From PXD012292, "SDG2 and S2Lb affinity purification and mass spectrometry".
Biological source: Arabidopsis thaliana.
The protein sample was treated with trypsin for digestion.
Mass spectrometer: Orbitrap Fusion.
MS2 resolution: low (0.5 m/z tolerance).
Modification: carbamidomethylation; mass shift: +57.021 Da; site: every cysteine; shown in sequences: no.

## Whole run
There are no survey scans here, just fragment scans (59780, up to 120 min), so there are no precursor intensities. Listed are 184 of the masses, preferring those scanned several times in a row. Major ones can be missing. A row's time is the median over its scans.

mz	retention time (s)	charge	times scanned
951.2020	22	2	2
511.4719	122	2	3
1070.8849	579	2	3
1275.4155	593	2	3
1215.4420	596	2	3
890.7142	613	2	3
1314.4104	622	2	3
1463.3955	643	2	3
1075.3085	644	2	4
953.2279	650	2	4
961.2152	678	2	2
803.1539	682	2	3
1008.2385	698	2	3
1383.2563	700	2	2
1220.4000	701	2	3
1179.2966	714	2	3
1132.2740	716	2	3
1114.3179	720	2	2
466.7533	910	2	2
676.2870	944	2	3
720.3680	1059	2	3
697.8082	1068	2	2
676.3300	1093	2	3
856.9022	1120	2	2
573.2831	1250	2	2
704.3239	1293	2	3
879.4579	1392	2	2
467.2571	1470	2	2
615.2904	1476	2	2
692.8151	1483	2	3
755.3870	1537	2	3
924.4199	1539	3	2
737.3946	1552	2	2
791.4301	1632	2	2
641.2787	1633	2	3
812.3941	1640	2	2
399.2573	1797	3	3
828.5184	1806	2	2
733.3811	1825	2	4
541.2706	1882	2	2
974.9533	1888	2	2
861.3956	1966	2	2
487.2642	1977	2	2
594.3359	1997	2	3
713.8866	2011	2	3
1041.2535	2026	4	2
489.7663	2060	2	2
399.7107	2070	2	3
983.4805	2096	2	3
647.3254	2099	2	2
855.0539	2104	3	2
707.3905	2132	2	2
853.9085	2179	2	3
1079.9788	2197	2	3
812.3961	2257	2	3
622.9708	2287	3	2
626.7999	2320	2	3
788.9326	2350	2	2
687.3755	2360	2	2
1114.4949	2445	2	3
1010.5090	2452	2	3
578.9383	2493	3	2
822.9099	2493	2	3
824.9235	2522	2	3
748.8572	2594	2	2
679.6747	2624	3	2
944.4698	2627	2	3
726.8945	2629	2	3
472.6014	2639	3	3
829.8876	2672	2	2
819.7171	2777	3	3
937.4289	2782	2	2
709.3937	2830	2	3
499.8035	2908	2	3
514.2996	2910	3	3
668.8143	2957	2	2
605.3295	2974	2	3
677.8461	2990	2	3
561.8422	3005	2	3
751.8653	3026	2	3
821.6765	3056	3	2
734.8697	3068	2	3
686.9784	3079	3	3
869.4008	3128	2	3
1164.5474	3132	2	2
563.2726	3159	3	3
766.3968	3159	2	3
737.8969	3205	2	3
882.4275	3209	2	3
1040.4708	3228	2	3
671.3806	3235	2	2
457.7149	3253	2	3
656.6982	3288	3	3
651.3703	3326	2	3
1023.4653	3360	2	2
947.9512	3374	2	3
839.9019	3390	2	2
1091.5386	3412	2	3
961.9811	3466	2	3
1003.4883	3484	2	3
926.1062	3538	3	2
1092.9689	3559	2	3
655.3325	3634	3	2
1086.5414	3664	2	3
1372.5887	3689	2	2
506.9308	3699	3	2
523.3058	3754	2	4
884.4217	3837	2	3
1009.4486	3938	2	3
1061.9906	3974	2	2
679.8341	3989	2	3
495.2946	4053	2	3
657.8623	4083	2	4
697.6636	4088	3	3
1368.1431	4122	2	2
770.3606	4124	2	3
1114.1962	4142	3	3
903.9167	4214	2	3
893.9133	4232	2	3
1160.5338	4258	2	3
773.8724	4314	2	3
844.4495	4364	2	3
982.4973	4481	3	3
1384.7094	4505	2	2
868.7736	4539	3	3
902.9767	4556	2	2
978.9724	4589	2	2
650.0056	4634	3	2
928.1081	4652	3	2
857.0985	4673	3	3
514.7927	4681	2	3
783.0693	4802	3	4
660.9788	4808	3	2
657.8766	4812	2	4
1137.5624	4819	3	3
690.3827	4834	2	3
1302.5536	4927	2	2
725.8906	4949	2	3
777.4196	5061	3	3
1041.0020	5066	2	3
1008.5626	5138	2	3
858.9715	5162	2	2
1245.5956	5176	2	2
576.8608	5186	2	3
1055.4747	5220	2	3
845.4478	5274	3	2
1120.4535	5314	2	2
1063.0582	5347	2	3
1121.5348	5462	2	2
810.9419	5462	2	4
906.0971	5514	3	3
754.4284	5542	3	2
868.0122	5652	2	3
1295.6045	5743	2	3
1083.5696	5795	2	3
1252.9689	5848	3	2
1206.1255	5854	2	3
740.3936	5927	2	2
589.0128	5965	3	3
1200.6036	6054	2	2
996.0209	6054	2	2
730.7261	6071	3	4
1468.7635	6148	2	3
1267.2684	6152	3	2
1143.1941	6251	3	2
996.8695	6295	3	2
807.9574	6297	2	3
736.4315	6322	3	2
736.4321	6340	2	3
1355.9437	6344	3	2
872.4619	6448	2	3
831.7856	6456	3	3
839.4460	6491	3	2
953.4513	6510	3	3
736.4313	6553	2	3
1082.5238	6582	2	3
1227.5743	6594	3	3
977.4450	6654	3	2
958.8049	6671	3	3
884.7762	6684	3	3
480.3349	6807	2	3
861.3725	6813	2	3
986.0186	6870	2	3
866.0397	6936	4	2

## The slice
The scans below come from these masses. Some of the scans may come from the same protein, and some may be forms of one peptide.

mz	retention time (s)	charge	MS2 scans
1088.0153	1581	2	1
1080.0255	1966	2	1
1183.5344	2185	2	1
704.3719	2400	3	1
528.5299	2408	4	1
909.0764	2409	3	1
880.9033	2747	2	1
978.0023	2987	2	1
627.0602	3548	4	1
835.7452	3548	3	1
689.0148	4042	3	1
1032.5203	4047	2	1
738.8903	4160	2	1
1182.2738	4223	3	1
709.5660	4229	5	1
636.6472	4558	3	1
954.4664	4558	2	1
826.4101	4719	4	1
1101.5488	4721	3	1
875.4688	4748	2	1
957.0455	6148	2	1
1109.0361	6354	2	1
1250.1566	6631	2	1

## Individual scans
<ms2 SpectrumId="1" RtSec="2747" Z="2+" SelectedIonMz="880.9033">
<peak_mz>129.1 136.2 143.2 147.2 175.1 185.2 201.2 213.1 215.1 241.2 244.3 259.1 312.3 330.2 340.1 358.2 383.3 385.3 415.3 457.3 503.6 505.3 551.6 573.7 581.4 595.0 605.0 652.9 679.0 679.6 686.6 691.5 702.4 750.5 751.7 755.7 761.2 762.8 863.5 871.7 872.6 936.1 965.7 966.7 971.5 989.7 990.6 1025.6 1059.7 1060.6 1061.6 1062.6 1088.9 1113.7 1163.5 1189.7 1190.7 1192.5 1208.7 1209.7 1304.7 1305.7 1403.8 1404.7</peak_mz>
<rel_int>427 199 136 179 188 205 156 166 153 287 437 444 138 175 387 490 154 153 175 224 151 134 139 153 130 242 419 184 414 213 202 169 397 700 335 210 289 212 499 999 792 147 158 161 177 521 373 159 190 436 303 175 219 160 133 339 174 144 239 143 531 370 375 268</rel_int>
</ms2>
Rank 1: [+42.0106]-DTVVDEAGETSHSFPK
Match confidence: 0.80
Competing matches: something unlisted, probability 0.20
Assigned peaks: 147.2 [y1+], 241.2 [b2-H2O+], 244.3 [y2+], 259.1 [b2+], 330.2 [a3+], 358.2 [b3+], 457.3 [b4+], 652.9 [y12++], 702.4 [y6+], 871.7 [parent-H2O++], 971.5 [y9-H2O+], 989.7 [y9+], 990.6 [y9+ 13C], 1060.6 [y10+], 1061.6 [y10+ 13C], 1189.7 [y11+], 1190.7 [y11+ 13C], 1304.7 [y12+], 1305.7 [y12+ 13C], 1403.8 [y13+], 1404.7 [y13+ 13C]

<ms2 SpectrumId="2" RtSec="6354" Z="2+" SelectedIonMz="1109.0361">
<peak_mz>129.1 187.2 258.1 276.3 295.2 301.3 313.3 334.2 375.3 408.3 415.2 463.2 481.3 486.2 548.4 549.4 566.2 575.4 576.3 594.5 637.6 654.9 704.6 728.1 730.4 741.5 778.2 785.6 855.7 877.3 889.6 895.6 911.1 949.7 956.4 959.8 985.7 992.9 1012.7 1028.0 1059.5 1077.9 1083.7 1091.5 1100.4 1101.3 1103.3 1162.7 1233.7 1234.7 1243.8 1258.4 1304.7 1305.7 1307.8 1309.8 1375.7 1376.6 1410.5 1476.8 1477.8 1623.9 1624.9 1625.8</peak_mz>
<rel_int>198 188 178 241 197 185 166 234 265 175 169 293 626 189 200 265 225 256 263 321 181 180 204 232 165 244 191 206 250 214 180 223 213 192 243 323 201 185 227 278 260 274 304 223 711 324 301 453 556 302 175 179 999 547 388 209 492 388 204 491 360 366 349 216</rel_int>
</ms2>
Rank 1: SVFM[+15.9949]IFTAAADDEVESIVEK
Match confidence: 0.99
Competing matches: none
Assigned peaks: 129.1 [y1-H2O+], 187.2 [b2+], 276.3 [y2+], 334.2 [b3+], 375.3 [y3+], 463.2 [b4-H2O+], 481.3 [b4+], 575.4 [y5+], 576.3 [b5-H2O+], 594.5 [b5+], 704.6 [y6+], 741.5 [b6+], 785.6 [y7-H2O+], 895.6 [b8-H2O+], 1100.4 [parent-H2O++], 1162.7 [y10+], 1233.7 [y11+], 1234.7 [y11+ 13C], 1304.7 [y12+], 1305.7 [y12+ 13C], 1375.7 [y13+], 1376.6 [y13+ 13C], 1476.8 [y14+], 1477.8 [y14+ 13C], 1623.9 [y15+], 1624.9 [y15+ 13C]

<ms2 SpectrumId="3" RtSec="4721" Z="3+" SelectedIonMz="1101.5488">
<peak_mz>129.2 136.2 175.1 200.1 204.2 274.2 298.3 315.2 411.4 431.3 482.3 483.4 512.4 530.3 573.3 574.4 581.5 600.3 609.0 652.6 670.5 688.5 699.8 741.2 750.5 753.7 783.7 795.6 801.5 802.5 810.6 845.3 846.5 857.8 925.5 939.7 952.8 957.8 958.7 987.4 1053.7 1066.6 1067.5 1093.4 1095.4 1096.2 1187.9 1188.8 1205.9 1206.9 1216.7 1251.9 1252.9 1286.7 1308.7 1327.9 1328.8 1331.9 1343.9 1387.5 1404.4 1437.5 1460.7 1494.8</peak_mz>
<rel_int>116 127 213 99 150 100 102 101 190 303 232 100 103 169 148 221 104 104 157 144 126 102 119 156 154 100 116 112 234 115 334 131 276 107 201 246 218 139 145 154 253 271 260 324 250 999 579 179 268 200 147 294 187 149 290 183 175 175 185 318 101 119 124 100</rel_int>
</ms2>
Rank 1: DTVDVSALKPCVLTLTEEDYNEGTAVAHVR
Match confidence: 0.99
Competing matches: none
Assigned peaks: 136.2 [imm(Y)], 175.1 [y1+], 274.2 [y2+], 298.3 [b3-H2O+], 411.4 [y3+], 431.3 [b4+], 482.3 [y4+], 483.4 [y4+ 13C], 512.4 [b5-H2O+], 530.3 [b5+], 581.5 [y5+], 609.0 [y11++], 652.6 [y6+], 670.5 [b7-H2O+], 688.5 [b7+], 750.5 [b14++], 753.7 [y7+], 795.6 [y14++], 801.5 [b8+], 802.5 [b8+ 13C], 810.6 [y8+], 857.8 [b16++], 925.5 [y25+++], 939.7 [y9+], 1053.7 [y10+], 1187.9 [y21++], 1216.7 [y11+], 1251.9 [y22++], 1308.7 [y23++], 1331.9 [y12+], 1343.9 [y24++], 1387.5 [y25++], 1460.7 [y13+]

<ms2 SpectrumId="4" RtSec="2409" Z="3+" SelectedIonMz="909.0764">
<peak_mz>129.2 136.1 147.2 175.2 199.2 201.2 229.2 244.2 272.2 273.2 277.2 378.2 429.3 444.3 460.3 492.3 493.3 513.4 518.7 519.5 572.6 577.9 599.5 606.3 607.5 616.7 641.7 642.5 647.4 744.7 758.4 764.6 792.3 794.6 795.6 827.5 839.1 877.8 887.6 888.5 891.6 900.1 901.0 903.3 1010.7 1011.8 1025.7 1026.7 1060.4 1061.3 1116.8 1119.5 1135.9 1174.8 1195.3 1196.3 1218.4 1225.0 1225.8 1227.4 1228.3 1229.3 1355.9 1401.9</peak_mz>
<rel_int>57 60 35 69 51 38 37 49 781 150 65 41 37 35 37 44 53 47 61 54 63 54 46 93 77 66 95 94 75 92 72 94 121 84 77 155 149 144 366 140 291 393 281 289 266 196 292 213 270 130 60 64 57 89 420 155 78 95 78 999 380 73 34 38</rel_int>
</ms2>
Rank 1: M[+15.9949]ETDIVSASSTVSQ[+0.9840]EEHVSGDTSSPK
Match confidence: 0.70
Competing matches: M[+15.9949]ETDIVSASSTVSQEEHVSGDTSSPK via the M+1 peak, probability 0.20
Deamidation and a 13C precursor both add about 1 Da.
Assigned peaks under the best match: 129.2 [y1-H2O+], 147.2 [y1+], 244.2 [y2+], 277.2 [b2+], 378.2 [b3+], 493.3 [b4+], 572.6 [y11++], 606.3 [b5+], 744.7 [y14++], 792.3 [b7+], 794.6 [y15++], 903.3 [parent-H2O+++], 1010.7 [y20++], 1060.4 [y21++], 1174.8 [y23++], 1225.0 [y24++]

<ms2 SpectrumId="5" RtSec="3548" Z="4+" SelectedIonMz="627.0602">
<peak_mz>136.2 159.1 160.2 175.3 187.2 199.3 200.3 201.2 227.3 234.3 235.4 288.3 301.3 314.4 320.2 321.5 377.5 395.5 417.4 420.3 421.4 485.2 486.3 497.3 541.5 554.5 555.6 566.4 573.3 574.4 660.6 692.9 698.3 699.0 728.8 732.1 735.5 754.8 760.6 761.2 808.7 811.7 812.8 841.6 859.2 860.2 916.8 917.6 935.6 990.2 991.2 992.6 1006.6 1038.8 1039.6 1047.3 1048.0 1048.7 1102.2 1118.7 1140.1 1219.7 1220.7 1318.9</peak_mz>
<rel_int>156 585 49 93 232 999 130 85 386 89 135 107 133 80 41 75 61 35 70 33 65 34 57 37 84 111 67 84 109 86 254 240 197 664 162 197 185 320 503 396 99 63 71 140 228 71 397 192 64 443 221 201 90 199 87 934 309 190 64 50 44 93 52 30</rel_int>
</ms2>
Rank 1: LLSVNFDTCHVTNYSLSHEIR
Match confidence: 0.99
Competing matches: none
Assigned peaks: 136.2 [imm(Y)], 175.3 [y1+], 199.3 [a2+], 227.3 [b2+], 288.3 [y2+], 314.4 [b3+], 321.5 [y5++], 417.4 [y3+], 421.4 [y7++], 554.5 [y4+], 573.3 [y14+++], 698.3 [y17+++], 728.8 [y12++], 760.6 [y19+++], 808.7 [y13++], 841.6 [y7+], 859.2 [y14++], 916.8 [y15++], 990.2 [y16++], 1047.3 [y17++], 1118.7 [y9+], 1140.1 [y19++], 1219.7 [y10+], 1220.7 [y10+ 13C], 1318.9 [y11+]

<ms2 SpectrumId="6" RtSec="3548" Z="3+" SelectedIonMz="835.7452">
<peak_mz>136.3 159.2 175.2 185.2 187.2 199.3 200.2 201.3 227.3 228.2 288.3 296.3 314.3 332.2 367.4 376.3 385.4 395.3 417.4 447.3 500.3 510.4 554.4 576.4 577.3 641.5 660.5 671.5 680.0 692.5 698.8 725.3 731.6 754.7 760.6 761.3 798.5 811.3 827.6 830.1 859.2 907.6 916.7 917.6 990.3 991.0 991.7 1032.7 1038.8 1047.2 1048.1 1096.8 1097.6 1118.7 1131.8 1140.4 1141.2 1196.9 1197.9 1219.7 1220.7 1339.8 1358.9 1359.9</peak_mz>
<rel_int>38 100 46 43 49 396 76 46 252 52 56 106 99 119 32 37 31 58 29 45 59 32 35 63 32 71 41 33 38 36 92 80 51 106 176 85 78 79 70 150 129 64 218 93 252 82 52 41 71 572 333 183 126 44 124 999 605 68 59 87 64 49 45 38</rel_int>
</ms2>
Same neutral mass as scan 5, in a different charge state and at about the same time. Shared peaks include that scan's y10+, y14++, y15++, y16++, y17++, y17+++, y19++ and y19+++.
Rank 1: LLSVNFDTCHVTNYSLSHEIR
Match confidence: 0.99
Competing matches: none
Assigned peaks: 136.3 [imm(Y)], 175.2 [y1+], 199.3 [a2+], 227.3 [b2+], 288.3 [y2+], 296.3 [b3-H2O+], 314.3 [b3+], 385.4 [a4+], 417.4 [y3+], 510.4 [b5-NH3+], 554.4 [y4+], 641.5 [y5+], 698.8 [y17+++], 731.6 [y18+++], 754.7 [y6+ or y19-H2O+++], 760.6 [y19+++], 830.1 [parent-H2O+++], 859.2 [y14++], 916.7 [y15++], 990.3 [y16++], 1032.7 [b9-H2O+], 1047.2 [y17++], 1096.8 [y18++], 1118.7 [y9+], 1140.4 [y19++], 1196.9 [y20++], 1219.7 [y10+], 1220.7 [y10+ 13C]

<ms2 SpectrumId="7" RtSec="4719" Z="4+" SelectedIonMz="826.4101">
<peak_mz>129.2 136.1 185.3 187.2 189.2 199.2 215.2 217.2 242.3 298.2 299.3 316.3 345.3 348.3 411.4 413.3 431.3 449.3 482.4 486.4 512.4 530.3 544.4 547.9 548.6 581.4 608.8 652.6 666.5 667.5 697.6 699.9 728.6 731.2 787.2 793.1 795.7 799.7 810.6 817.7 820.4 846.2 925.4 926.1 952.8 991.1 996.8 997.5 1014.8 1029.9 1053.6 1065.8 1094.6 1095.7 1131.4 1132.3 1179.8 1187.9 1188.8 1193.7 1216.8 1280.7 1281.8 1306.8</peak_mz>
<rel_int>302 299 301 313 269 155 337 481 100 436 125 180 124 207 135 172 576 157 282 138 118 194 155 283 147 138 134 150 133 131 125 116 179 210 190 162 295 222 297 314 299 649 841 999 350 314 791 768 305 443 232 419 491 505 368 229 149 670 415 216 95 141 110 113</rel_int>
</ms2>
The same neutral mass as scan 3, at another charge and at about the same time. Shared peaks include that scan's y6+, y8+, y10+, y11+, y11++, y14++, y21++ and y25+++.
Rank 1: DTVDVSALKPCVLTLTEEDYNEGTAVAHVR
Match confidence: 0.99
Competing matches: none
Assigned peaks: 136.1 [imm(Y)], 189.2 [a2+], 199.2 [b2-H2O+], 217.2 [b2+], 298.2 [b3-H2O+], 316.3 [b3+], 411.4 [y3+], 413.3 [b4-H2O+], 431.3 [b4+], 482.4 [y4+], 530.3 [b5+], 581.4 [y5+], 608.8 [y11++], 652.6 [y6+], 666.5 [y12++], 699.9 [b13++], 731.2 [y13++], 795.7 [y14++], 810.6 [y8+], 846.2 [y15++], 925.4 [y25+++], 952.8 [y17++], 996.8 [y27+++], 1029.9 [y28+++], 1053.6 [y10+], 1187.9 [y21++], 1216.8 [y11+]

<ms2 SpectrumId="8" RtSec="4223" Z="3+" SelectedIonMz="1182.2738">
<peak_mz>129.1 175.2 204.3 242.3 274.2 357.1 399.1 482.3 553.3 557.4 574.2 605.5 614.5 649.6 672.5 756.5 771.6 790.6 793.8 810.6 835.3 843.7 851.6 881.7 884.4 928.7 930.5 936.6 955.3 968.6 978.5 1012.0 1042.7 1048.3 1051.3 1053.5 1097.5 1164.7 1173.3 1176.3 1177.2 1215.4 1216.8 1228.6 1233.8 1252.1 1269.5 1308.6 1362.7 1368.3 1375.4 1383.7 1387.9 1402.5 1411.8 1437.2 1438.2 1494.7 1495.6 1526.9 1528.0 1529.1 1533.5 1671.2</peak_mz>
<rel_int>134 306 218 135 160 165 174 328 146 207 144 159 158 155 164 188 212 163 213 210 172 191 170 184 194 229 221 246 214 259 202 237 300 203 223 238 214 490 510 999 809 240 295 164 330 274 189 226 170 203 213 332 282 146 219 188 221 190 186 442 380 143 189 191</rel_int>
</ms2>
Rank 1: LKDTVDVSALKPCVLTLTEEDYNEGTAVAHVR via the M+1 peak
Match confidence: 0.90
Competing matches: none
Assigned peaks: 175.2 [y1+], 242.3 [b2+], 274.2 [y2+], 357.1 [b3+], 482.3 [y4+], 557.4 [b5+], 672.5 [b6+], 771.6 [b7+], 810.6 [y8+], 978.5 [b18++], 1042.7 [b10+ or b19++], 1053.5 [y10+], 1164.7 [b21++], 1176.3 [parent-H2O+++], 1216.8 [y11+], 1252.1 [y22++], 1308.6 [y23++], 1437.2 [y26++], 1494.7 [y27++], 1526.9 [b14+], 1528.0 [b14+ 13C]

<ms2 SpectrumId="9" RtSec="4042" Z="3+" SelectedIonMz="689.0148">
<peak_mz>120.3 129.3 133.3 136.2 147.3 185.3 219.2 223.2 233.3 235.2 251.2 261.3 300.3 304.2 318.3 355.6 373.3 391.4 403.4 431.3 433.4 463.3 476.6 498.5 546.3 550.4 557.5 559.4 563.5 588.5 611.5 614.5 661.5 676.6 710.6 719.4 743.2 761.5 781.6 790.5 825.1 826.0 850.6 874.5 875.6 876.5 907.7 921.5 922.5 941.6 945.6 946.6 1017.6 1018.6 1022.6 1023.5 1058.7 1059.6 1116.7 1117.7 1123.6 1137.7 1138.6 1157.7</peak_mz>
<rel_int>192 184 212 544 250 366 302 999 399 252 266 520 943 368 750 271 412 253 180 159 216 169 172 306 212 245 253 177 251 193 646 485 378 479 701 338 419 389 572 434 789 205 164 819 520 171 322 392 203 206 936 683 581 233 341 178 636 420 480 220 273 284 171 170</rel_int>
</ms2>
Rank 1: RLLDIVACTTCFGPSPEK via the M+1 peak
Match confidence: 0.99
Competing matches: none
Assigned peaks: 120.3 [imm(F)], 129.3 [a1+], 147.3 [y1+], 373.3 [y3+], 391.4 [b7++], 498.5 [b4+], 557.5 [y5+], 563.5 [b10-H2O++], 611.5 [b5+], 614.5 [y6+], 710.6 [b6+], 761.5 [y7+], 781.6 [b7+], 921.5 [y8+], 922.5 [y8+ 13C], 941.6 [b8+], 1022.6 [y9+], 1023.5 [y9+ 13C], 1123.6 [y10+]

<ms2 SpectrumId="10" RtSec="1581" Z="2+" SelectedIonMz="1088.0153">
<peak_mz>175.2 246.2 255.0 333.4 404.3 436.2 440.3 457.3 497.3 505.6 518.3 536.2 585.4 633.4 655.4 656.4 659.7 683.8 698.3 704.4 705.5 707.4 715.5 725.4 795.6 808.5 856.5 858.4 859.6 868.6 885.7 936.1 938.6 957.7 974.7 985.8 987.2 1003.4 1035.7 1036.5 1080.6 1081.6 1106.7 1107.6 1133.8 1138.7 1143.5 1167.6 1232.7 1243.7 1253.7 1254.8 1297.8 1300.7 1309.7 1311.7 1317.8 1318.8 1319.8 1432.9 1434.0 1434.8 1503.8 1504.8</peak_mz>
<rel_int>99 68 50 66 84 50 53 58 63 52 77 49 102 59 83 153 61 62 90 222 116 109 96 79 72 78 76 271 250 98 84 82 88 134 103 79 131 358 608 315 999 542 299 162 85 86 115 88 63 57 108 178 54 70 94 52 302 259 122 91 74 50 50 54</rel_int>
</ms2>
Rank 1: IAQGSQSADPNPAM[+15.9949]ASQTASVK
Match confidence: 0.90
Competing matches: none
Assigned peaks: 246.2 [y2+], 333.4 [y3+], 404.3 [y4+], 440.3 [b5-NH3+], 457.3 [b5+], 505.6 [y5+], 585.4 [b6+], 633.4 [y6+], 655.4 [b7-NH3+], 659.7 [y13++], 715.5 [a8+], 725.4 [b8-H2O+], 858.4 [b9+], 938.6 [y9+ or b10-NH3+], 987.2 [y20-H2O++], 1106.7 [y11+], 1107.6 [y11+ 13C], 1138.7 [a12+], 1300.7 [y13-NH3+], 1317.8 [y13+], 1318.8 [y13+ 13C], 1432.9 [y14+], 1434.0 [y14+ 13C], 1503.8 [y15+], 1504.8 [y15+ 13C]

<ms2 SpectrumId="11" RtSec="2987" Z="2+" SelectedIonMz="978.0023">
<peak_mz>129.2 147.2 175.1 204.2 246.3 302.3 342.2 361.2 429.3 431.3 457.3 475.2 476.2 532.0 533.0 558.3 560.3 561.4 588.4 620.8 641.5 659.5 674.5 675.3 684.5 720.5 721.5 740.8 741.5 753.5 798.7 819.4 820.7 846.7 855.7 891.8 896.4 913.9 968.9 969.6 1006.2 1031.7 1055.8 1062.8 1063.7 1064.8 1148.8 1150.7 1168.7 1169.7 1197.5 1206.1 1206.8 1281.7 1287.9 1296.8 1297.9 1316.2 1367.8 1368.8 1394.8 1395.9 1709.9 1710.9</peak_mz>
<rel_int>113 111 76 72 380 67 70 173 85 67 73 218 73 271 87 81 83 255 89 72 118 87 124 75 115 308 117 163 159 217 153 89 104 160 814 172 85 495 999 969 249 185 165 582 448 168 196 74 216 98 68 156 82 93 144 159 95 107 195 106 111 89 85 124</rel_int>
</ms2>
Rank 1: ETEDIAKEDHLLSIDVK
Match confidence: 0.99
Competing matches: none
Assigned peaks: 129.2 [y1-H2O+], 147.2 [y1+], 246.3 [y2+], 342.2 [b3-H2O+], 361.2 [y3+], 475.2 [b4+], 476.2 [b4+ 13C], 560.3 [a5+], 561.4 [y5+], 588.4 [b5+], 659.5 [b6+], 674.5 [y6+], 684.5 [y12++], 798.7 [y14++], 855.7 [b15++], 913.9 [y16++], 968.9 [parent-H2O++], 1150.7 [y10-H2O+], 1168.7 [y10+], 1169.7 [y10+ 13C], 1281.7 [b11+], 1296.8 [y11+], 1297.9 [y11+ 13C], 1367.8 [y12+], 1368.8 [y12+ 13C], 1394.8 [b12+], 1395.9 [b12+ 13C], 1709.9 [b15+]

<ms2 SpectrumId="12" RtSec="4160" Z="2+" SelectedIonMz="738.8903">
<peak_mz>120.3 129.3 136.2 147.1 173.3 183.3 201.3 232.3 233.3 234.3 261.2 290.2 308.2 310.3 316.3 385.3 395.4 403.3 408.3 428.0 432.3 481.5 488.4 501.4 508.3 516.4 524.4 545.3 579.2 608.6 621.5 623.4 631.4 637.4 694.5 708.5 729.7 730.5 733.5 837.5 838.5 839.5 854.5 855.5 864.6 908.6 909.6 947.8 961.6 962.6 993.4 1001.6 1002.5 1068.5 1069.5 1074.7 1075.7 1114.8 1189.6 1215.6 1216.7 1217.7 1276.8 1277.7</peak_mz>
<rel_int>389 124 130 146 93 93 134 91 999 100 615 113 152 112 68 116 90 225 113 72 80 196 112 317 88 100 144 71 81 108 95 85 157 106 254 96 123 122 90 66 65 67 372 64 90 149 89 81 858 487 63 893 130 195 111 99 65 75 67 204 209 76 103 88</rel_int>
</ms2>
Rank 1: LSSDLPNELLYGR
Match confidence: 0.99
Competing matches: none
Assigned peaks: 136.2 [imm(Y)], 173.3 [a2+], 183.3 [b2-H2O+], 201.3 [b2+], 232.3 [y2+], 385.3 [b4-H2O+], 395.4 [y3+], 403.3 [b4+], 481.5 [y8++], 488.4 [a5+], 508.3 [y4+], 516.4 [b5+], 621.5 [y5+], 733.5 [y6-NH3+], 839.5 [b8-NH3+], 864.6 [y7+], 961.6 [y8+], 962.6 [y8+ 13C], 1074.7 [y9+], 1075.7 [y9+ 13C], 1189.6 [y10+], 1276.8 [y11+], 1277.7 [y11+ 13C]

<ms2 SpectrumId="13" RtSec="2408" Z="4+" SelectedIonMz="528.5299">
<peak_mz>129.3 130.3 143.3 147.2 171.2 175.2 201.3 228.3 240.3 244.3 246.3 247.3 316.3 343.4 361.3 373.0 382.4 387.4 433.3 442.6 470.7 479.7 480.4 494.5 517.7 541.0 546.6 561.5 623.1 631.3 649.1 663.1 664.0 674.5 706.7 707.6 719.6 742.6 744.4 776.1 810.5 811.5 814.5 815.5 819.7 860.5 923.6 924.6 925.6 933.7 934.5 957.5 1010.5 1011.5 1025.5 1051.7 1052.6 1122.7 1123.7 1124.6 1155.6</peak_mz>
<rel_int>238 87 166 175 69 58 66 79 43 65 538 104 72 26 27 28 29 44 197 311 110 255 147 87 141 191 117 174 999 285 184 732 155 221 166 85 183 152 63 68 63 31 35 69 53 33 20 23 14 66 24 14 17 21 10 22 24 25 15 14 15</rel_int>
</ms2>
Compared with scan 11, the neutral mass is about 156.10 Da heavier. Shared peaks include scan 11's y1+, y2+, y3+, y5+ and y6+. Moved by the same mass, divided by the ion's charge: that scan's b4+ to 631.3 (b5+ here), b5+ to 744.4 (b6+ here), b6+ to 815.5 (b7+ here), b15++ to 933.7 (b16++ here).
Rank 1: RETEDIAKEDHLLSIDVK
Match confidence: 0.99
Competing matches: none
Assigned peaks: 129.3 [a1+ or y1-H2O+], 147.2 [y1+], 228.3 [y2-H2O+], 246.3 [y2+], 316.3 [b5++], 343.4 [y3-H2O+], 361.3 [y3+], 433.3 [y11+++], 442.6 [b11+++], 494.5 [y13+++], 517.7 [b13+++], 561.5 [y5+], 623.1 [b16+++], 631.3 [b5+], 649.1 [y11++], 663.1 [b11++], 674.5 [y6+], 719.6 [b12++], 744.4 [b6+], 776.1 [b13++], 810.5 [b14-H2O++], 815.5 [b7+], 819.7 [b14++], 924.6 [y8+], 933.7 [b16++]

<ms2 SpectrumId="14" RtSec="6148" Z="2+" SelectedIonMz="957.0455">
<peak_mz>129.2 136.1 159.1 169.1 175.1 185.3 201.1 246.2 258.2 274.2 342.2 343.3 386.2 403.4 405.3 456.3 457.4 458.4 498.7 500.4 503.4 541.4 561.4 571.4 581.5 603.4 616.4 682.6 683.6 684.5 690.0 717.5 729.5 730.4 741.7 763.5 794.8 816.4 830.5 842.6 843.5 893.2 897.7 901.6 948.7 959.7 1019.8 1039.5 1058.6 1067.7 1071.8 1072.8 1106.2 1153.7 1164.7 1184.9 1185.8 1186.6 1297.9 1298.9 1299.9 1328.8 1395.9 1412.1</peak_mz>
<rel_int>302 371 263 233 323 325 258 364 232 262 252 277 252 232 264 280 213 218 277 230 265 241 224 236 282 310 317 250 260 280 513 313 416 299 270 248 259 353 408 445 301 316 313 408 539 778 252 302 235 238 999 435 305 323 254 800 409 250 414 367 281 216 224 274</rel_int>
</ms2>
Rank 1: CITQLLLLGAINSIQQK
Match confidence: 0.99
Competing matches: none
Assigned peaks: 129.2 [y1-H2O+], 246.2 [a2+], 258.2 [y2-NH3+], 274.2 [b2+], 386.2 [y3-NH3+], 403.4 [y3+], 503.4 [b4+], 603.4 [y5+], 616.4 [b5+], 717.5 [y6+], 729.5 [b6+], 830.5 [y7+], 842.6 [b7+], 843.5 [b7+ 13C], 901.6 [y8+], 1071.8 [y10+], 1072.8 [y10+ 13C], 1184.9 [y11+], 1185.8 [y11+ 13C], 1297.9 [y12+], 1298.9 [y12+ 13C]

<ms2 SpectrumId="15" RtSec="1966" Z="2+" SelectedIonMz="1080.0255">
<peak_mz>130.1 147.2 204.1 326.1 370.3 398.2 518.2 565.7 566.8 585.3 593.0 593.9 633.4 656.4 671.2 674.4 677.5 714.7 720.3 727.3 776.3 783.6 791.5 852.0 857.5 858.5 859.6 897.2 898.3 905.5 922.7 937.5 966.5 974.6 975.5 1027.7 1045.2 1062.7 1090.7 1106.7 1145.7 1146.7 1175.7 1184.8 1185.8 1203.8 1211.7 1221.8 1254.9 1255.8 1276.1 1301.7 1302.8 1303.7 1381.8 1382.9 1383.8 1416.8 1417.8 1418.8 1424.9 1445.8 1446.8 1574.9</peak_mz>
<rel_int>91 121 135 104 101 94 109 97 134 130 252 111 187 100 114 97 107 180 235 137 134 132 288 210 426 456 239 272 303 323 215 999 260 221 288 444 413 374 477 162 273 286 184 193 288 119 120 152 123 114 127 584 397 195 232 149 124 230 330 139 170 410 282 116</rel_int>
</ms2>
Compared with scan 10, the neutral mass is about 15.98 Da lighter. The peaks in common include scan 10's b6+, b9+ and y6+. Moved by the same mass: scan 10's y11+ to 1090.7, y13+ to 1301.7, y14+ to 1416.8.
Rank 1: IAQGSQSADPNPAMASQTASVK
Match confidence: 0.99
Competing matches: none
Assigned peaks: 130.1 [y1-NH3+], 147.2 [y1+], 370.3 [b4+], 585.3 [b6+], 633.4 [y6+], 720.3 [y7+], 791.5 [y8+], 852.0 [y17++], 858.5 [b9+], 859.6 [b9+ 13C], 905.5 [y9-NH3+], 922.7 [y9+], 937.5 [b10-H2O+], 975.5 [y10-H2O+], 1090.7 [y11+], 1301.7 [y13+], 1302.8 [y13+ 13C], 1416.8 [y14+], 1574.9 [y16+]

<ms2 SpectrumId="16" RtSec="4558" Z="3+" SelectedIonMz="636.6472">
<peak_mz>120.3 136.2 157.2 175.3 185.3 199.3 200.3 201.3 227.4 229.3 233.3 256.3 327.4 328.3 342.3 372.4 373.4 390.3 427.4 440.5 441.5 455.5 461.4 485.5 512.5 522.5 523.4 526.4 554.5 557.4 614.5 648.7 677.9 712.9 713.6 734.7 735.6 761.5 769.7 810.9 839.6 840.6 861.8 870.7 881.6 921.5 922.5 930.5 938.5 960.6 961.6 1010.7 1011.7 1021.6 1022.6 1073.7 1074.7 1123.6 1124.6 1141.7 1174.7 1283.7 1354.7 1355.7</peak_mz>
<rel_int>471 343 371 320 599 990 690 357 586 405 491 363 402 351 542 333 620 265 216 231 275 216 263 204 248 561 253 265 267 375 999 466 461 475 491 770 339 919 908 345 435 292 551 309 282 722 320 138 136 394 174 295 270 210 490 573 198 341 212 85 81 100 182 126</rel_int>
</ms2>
Rank 1: LLDIVACTTCFGPSPEK
Match confidence: 0.99
Competing matches: none
Assigned peaks: 120.3 [imm(F)], 199.3 [a2+], 227.4 [b2+], 342.3 [b3+], 373.4 [y3+], 427.4 [a4+], 455.5 [b4+], 461.4 [y8++], 485.5 [b9-H2O++], 526.4 [a5+], 554.5 [b5+], 557.4 [y5+], 614.5 [y6+], 677.9 [y12++], 761.5 [y7+], 881.6 [b16++], 921.5 [y8+], 922.5 [y8+ 13C], 1022.6 [y9+], 1123.6 [y10+], 1124.6 [y10+ 13C], 1283.7 [y11+], 1354.7 [y12+], 1355.7 [y12+ 13C]

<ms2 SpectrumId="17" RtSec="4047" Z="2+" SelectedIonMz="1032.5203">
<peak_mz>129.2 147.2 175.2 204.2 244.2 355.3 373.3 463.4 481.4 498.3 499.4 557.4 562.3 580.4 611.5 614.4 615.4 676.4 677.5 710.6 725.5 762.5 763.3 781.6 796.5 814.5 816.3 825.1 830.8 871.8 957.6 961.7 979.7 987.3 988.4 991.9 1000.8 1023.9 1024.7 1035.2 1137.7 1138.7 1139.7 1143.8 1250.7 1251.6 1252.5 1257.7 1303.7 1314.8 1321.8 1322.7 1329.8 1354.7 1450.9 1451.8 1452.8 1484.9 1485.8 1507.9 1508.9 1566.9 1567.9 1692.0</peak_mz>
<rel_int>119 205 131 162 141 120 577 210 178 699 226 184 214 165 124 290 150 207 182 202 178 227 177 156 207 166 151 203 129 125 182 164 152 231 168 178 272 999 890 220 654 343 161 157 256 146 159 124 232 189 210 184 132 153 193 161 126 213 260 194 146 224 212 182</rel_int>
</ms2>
Against scan 16, the neutral mass is about 156.11 Da heavier. The peaks in common include scan 16's y3+, y5+, y6+ and y12+. Moved by the same mass: that scan's b3+ to 498.3 (b4+ here), b4+ to 611.5 (b5+ here), b5+ to 710.6 (b6+ here).
Rank 1: RLLDIVACTTCFGPSPEK
Match confidence: 0.99
Competing matches: none
Assigned peaks: 129.2 [a1+ or y1-H2O+], 147.2 [y1+], 355.3 [a3+ or y3-H2O+], 373.3 [y3+], 481.4 [b4-NH3+], 498.3 [b4+], 499.4 [b4+ 13C], 557.4 [y5+], 562.3 [y10++], 611.5 [b5+], 614.4 [y6+], 615.4 [y6+ 13C], 710.6 [b6+], 781.6 [b7+], 1023.9 [parent-H2O++], 1143.8 [b10+], 1303.7 [b11+], 1354.7 [y12+], 1507.9 [b13+], 1508.9 [b13+ 13C], 1566.9 [y14+], 1567.9 [y14+ 13C], 1692.0 [b15+]

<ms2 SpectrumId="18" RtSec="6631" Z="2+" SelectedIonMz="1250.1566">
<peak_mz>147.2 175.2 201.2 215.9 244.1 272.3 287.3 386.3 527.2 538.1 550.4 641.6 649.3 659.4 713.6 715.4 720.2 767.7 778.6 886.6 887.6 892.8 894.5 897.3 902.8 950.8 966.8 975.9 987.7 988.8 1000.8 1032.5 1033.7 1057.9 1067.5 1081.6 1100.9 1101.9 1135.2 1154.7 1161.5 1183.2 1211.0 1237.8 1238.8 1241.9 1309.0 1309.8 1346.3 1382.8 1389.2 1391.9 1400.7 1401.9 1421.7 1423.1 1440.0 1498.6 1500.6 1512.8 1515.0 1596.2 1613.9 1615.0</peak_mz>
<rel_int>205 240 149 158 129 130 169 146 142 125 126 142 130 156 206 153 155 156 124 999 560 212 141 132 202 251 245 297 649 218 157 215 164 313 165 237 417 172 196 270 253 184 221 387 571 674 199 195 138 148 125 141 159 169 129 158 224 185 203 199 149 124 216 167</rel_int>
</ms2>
Rank 1: LGSFYEFFSLAHLTPPLQYIR
Match confidence: 0.90
Competing matches: none
Assigned peaks: 175.2 [y1+], 550.4 [b5-H2O+], 886.6 [y7+], 887.6 [y7+ 13C], 966.8 [y16++], 987.7 [y8+], 988.8 [y8+ 13C], 1100.9 [y9+], 1101.9 [y9+ 13C], 1237.8 [y10+], 1512.8 [b13+], 1613.9 [b14+], 1615.0 [b14+ 13C]

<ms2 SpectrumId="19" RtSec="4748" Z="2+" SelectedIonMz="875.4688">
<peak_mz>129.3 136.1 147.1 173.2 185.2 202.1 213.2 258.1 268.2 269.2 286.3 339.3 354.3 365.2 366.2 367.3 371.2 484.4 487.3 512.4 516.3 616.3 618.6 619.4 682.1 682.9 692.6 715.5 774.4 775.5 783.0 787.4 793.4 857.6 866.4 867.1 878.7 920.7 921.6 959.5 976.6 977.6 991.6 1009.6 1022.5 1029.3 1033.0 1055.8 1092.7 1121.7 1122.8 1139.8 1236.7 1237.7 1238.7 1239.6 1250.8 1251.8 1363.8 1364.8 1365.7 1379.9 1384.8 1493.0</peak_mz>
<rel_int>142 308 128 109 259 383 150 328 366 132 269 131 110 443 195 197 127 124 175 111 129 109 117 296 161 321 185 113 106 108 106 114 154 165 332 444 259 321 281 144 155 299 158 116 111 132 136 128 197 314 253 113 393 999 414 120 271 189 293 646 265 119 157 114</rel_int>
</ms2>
Rank 1: QELEGTTIYLDVLQK
Match confidence: 0.99
Competing matches: none
Assigned peaks: 129.3 [y1-H2O+], 136.1 [imm(Y)], 147.1 [y1+], 258.1 [b2+], 354.3 [b3-NH3+], 371.2 [b3+], 487.3 [y4+], 715.5 [y6+], 866.4 [parent-H2O++], 878.7 [y7+], 991.6 [y8+], 1092.7 [y9+], 1250.8 [y11+], 1251.8 [y11+ 13C], 1379.9 [y12+], 1493.0 [y13+]

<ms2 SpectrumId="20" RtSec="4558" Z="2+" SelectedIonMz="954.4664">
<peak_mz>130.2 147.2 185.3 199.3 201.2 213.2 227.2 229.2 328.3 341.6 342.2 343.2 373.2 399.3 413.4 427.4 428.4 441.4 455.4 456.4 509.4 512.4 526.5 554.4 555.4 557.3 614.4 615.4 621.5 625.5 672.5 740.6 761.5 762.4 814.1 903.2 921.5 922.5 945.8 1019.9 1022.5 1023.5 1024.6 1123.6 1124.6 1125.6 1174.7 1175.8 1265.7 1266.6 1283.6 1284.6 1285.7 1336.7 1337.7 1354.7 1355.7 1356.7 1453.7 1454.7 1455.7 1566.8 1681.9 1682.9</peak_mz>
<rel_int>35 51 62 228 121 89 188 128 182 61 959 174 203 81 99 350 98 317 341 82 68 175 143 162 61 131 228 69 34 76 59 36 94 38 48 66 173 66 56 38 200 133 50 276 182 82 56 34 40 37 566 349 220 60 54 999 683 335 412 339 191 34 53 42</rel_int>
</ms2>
The same neutral mass as scan 16, at another charge and at about the same time. Recurring here: that scan's y5+, y6+, y7+, y8+, y9+, y10+, y11+ and y12+.
Rank 1: LLDIVACTTCFGPSPEK
Match confidence: 0.99
Competing matches: none
Assigned peaks: 130.2 [y1-NH3+], 147.2 [y1+], 199.3 [a2+], 227.2 [b2+], 342.2 [b3+], 373.2 [y3+], 427.4 [a4+], 455.4 [b4+], 456.4 [b4+ 13C], 526.5 [a5+], 554.4 [b5+], 555.4 [b5+ 13C], 557.3 [y5+], 614.4 [y6+], 615.4 [y6+ 13C], 625.5 [b6+], 761.5 [y7+], 762.4 [y7+ 13C], 921.5 [y8+], 922.5 [y8+ 13C], 1022.5 [y9+], 1023.5 [y9+ 13C], 1123.6 [y10+], 1124.6 [y10+ 13C], 1265.7 [y11-H2O+], 1283.6 [y11+], 1284.6 [y11+ 13C], 1336.7 [y12-H2O+], 1354.7 [y12+], 1355.7 [y12+ 13C], 1453.7 [y13+], 1454.7 [y13+ 13C], 1566.8 [y14+], 1681.9 [y15+], 1682.9 [y15+ 13C]

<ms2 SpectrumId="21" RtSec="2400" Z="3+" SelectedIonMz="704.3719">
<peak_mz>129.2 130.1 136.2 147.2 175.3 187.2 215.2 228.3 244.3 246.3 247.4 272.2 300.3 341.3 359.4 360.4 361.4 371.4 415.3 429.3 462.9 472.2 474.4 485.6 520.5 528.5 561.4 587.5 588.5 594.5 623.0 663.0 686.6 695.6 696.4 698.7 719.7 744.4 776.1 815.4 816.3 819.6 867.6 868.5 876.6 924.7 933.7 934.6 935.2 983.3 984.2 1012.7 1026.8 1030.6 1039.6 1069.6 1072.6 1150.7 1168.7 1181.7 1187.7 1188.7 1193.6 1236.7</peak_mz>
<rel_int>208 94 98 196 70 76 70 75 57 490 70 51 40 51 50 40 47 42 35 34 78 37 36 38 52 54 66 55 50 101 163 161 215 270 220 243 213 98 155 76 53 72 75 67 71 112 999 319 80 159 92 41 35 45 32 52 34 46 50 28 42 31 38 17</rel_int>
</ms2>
The same neutral mass as scan 13, in a different charge state and at about the same time. The peaks in common include scan 13's b13++, b14++, b16++, b16+++, y1+, y2+, y3+ and y5+.
Rank 1: RETEDIAKEDHLLSIDVK
Match confidence: 0.99
Competing matches: none
Assigned peaks: 129.2 [a1+ or y1-H2O+], 147.2 [y1+], 246.3 [y2+], 361.4 [y3+], 462.9 [y8++], 474.4 [y4+], 520.5 [y9++], 561.4 [y5+], 594.5 [b10++], 623.0 [b16+++], 663.0 [b11++], 698.7 [parent-H2O+++], 719.7 [b12++], 744.4 [b6+], 776.1 [b13++], 815.4 [b7+], 819.6 [b14++], 924.7 [y8+ or b16-H2O++], 933.7 [b16++], 983.3 [b17++], 1039.6 [y9+], 1072.6 [b9+], 1150.7 [y10-H2O+], 1168.7 [y10+], 1187.7 [b10+], 1188.7 [b10+ 13C]

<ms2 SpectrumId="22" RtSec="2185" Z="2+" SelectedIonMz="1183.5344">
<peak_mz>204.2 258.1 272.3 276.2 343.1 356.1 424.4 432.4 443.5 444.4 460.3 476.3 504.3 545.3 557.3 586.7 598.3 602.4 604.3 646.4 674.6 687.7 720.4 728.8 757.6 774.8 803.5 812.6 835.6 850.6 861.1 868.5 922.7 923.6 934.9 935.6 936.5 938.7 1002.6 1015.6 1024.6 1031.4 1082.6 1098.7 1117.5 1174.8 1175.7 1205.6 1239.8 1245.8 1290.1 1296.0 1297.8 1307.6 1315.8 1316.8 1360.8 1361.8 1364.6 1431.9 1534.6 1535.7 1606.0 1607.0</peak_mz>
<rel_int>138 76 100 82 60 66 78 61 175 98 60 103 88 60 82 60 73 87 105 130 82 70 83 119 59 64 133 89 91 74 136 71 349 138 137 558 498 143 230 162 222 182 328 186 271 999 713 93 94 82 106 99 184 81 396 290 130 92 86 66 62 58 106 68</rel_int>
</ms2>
Rank 1: TTSGLADDASNSEDRLEGAAEEK
Match confidence: 0.90
Competing matches: none
Assigned peaks: 258.1 [y2-H2O+], 272.3 [b3-H2O+], 276.2 [y2+], 432.4 [a5+], 460.3 [b5+], 476.3 [y4+], 604.3 [y6+], 646.4 [b7+], 803.5 [y15++], 861.1 [y16++], 1002.6 [y9+], 1015.6 [b11-H2O+], 1082.6 [y21++], 1117.5 [y10+], 1174.8 [parent-H2O++], 1364.6 [b14+], 1534.6 [y14+], 1535.7 [y14+ 13C], 1606.0 [y15+], 1607.0 [y15+ 13C]

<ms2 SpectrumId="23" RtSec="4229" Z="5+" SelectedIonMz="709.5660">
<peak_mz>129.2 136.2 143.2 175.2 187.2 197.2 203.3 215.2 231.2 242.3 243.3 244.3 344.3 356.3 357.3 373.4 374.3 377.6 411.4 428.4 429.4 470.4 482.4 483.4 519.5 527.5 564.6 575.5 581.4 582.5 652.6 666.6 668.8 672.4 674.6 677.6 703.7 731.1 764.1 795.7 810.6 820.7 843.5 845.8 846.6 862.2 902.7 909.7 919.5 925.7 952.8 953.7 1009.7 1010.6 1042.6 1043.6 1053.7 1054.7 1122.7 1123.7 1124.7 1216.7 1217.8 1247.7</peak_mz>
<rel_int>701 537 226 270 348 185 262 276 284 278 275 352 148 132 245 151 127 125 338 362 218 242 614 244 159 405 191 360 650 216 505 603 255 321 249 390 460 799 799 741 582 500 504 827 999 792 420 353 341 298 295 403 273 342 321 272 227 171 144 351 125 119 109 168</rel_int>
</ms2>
Compared with scan 3, this peptide measures about 241.17 Da heavier. Recurring here: scan 3's y3+, y4+, y5+, y6+, y8+, y10+, y11+ and y14++. Shifted by that mass: scan 3's b4+ to 672.4 (b6+ here).
Rank 1: LKDTVDVSALKPCVLTLTEEDYNEGTAVAHVR
Match confidence: 0.99
Competing matches: none
Assigned peaks: 136.2 [imm(Y)], 175.2 [y1+], 242.3 [b2+], 357.3 [b3+], 377.6 [y7++ or b7-H2O++], 411.4 [y3+], 470.4 [y9++], 482.4 [y4+], 483.4 [y4+ 13C], 527.5 [y10++], 581.4 [y5+], 582.5 [y5+ 13C], 652.6 [y6+], 666.6 [y12++], 672.4 [b6+], 731.1 [y13++], 764.1 [b14++], 795.7 [y14++], 810.6 [y8+], 820.7 [b15++], 902.7 [y16++], 1009.7 [y18++], 1042.6 [b10+ or b19++], 1053.7 [y10+], 1054.7 [y10+ 13C], 1216.7 [y11+], 1217.8 [y11+ 13C]

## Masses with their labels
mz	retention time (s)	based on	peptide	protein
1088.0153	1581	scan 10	IAQGSQSADPNPAM[+15.9949]ASQTASVK	BIG5
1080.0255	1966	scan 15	IAQGSQSADPNPAMASQTASVK	BIG5
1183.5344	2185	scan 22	TTSGLADDASNSEDRLEGAAEEK	BIG5
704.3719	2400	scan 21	RETEDIAKEDHLLSIDVK	REC1
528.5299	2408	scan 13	RETEDIAKEDHLLSIDVK	REC1
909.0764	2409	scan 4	M[+15.9949]ETDIVSASSTVSQ[+0.9840]EEHVSGDTSSPK (uncertain)	BIG5
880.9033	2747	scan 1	[+42.0106]-DTVVDEAGETSHSFPK (uncertain)	REC1, if the peptide is right
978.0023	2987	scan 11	ETEDIAKEDHLLSIDVK	REC1
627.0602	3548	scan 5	LLSVNFDTCHVTNYSLSHEIR	REC1
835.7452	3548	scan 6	LLSVNFDTCHVTNYSLSHEIR	REC1
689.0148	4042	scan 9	RLLDIVACTTCFGPSPEK via the M+1 peak	REC1
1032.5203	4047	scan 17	RLLDIVACTTCFGPSPEK	REC1
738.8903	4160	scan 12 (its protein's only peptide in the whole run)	LSSDLPNELLYGR	GCL2 (rests on one peptide)
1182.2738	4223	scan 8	LKDTVDVSALKPCVLTLTEEDYNEGTAVAHVR via the M+1 peak	REC1
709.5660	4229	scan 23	LKDTVDVSALKPCVLTLTEEDYNEGTAVAHVR	REC1
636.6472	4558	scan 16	LLDIVACTTCFGPSPEK	REC1
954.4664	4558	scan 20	LLDIVACTTCFGPSPEK	REC1
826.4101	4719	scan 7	DTVDVSALKPCVLTLTEEDYNEGTAVAHVR	REC1
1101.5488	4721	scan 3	DTVDVSALKPCVLTLTEEDYNEGTAVAHVR	REC1
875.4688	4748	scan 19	QELEGTTIYLDVLQK	BIG5
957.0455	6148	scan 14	CITQLLLLGAINSIQQK	BIG5
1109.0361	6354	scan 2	SVFM[+15.9949]IFTAAADDEVESIVEK	BIG5
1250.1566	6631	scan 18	LGSFYEFFSLAHLTPPLQYIR	REC1

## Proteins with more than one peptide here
- Scans 2, 4, 10, 14, 15, 19 and 22: 6 peptides of Brefeldin A-inhibited guanine nucleotide-exchange protein 5 (BIG5, F4IXW2). These scans cover residues 235-260, 498-519, 1130-1149, 1541-1557 and 1609-1646 of its 1739 residues.
- Scans 3, 5, 6, 7, 8, 9, 11, 13, 16, 17, 18, 20, 21 and 23: 8 peptides of Protein REDUCED CHLOROPLAST COVERAGE 1 (REC1, F4HS99). These scans cover residues 54-74, 78-127, 174-194 and 199-216 of its 1797 residues. Scan 1 may belong here too.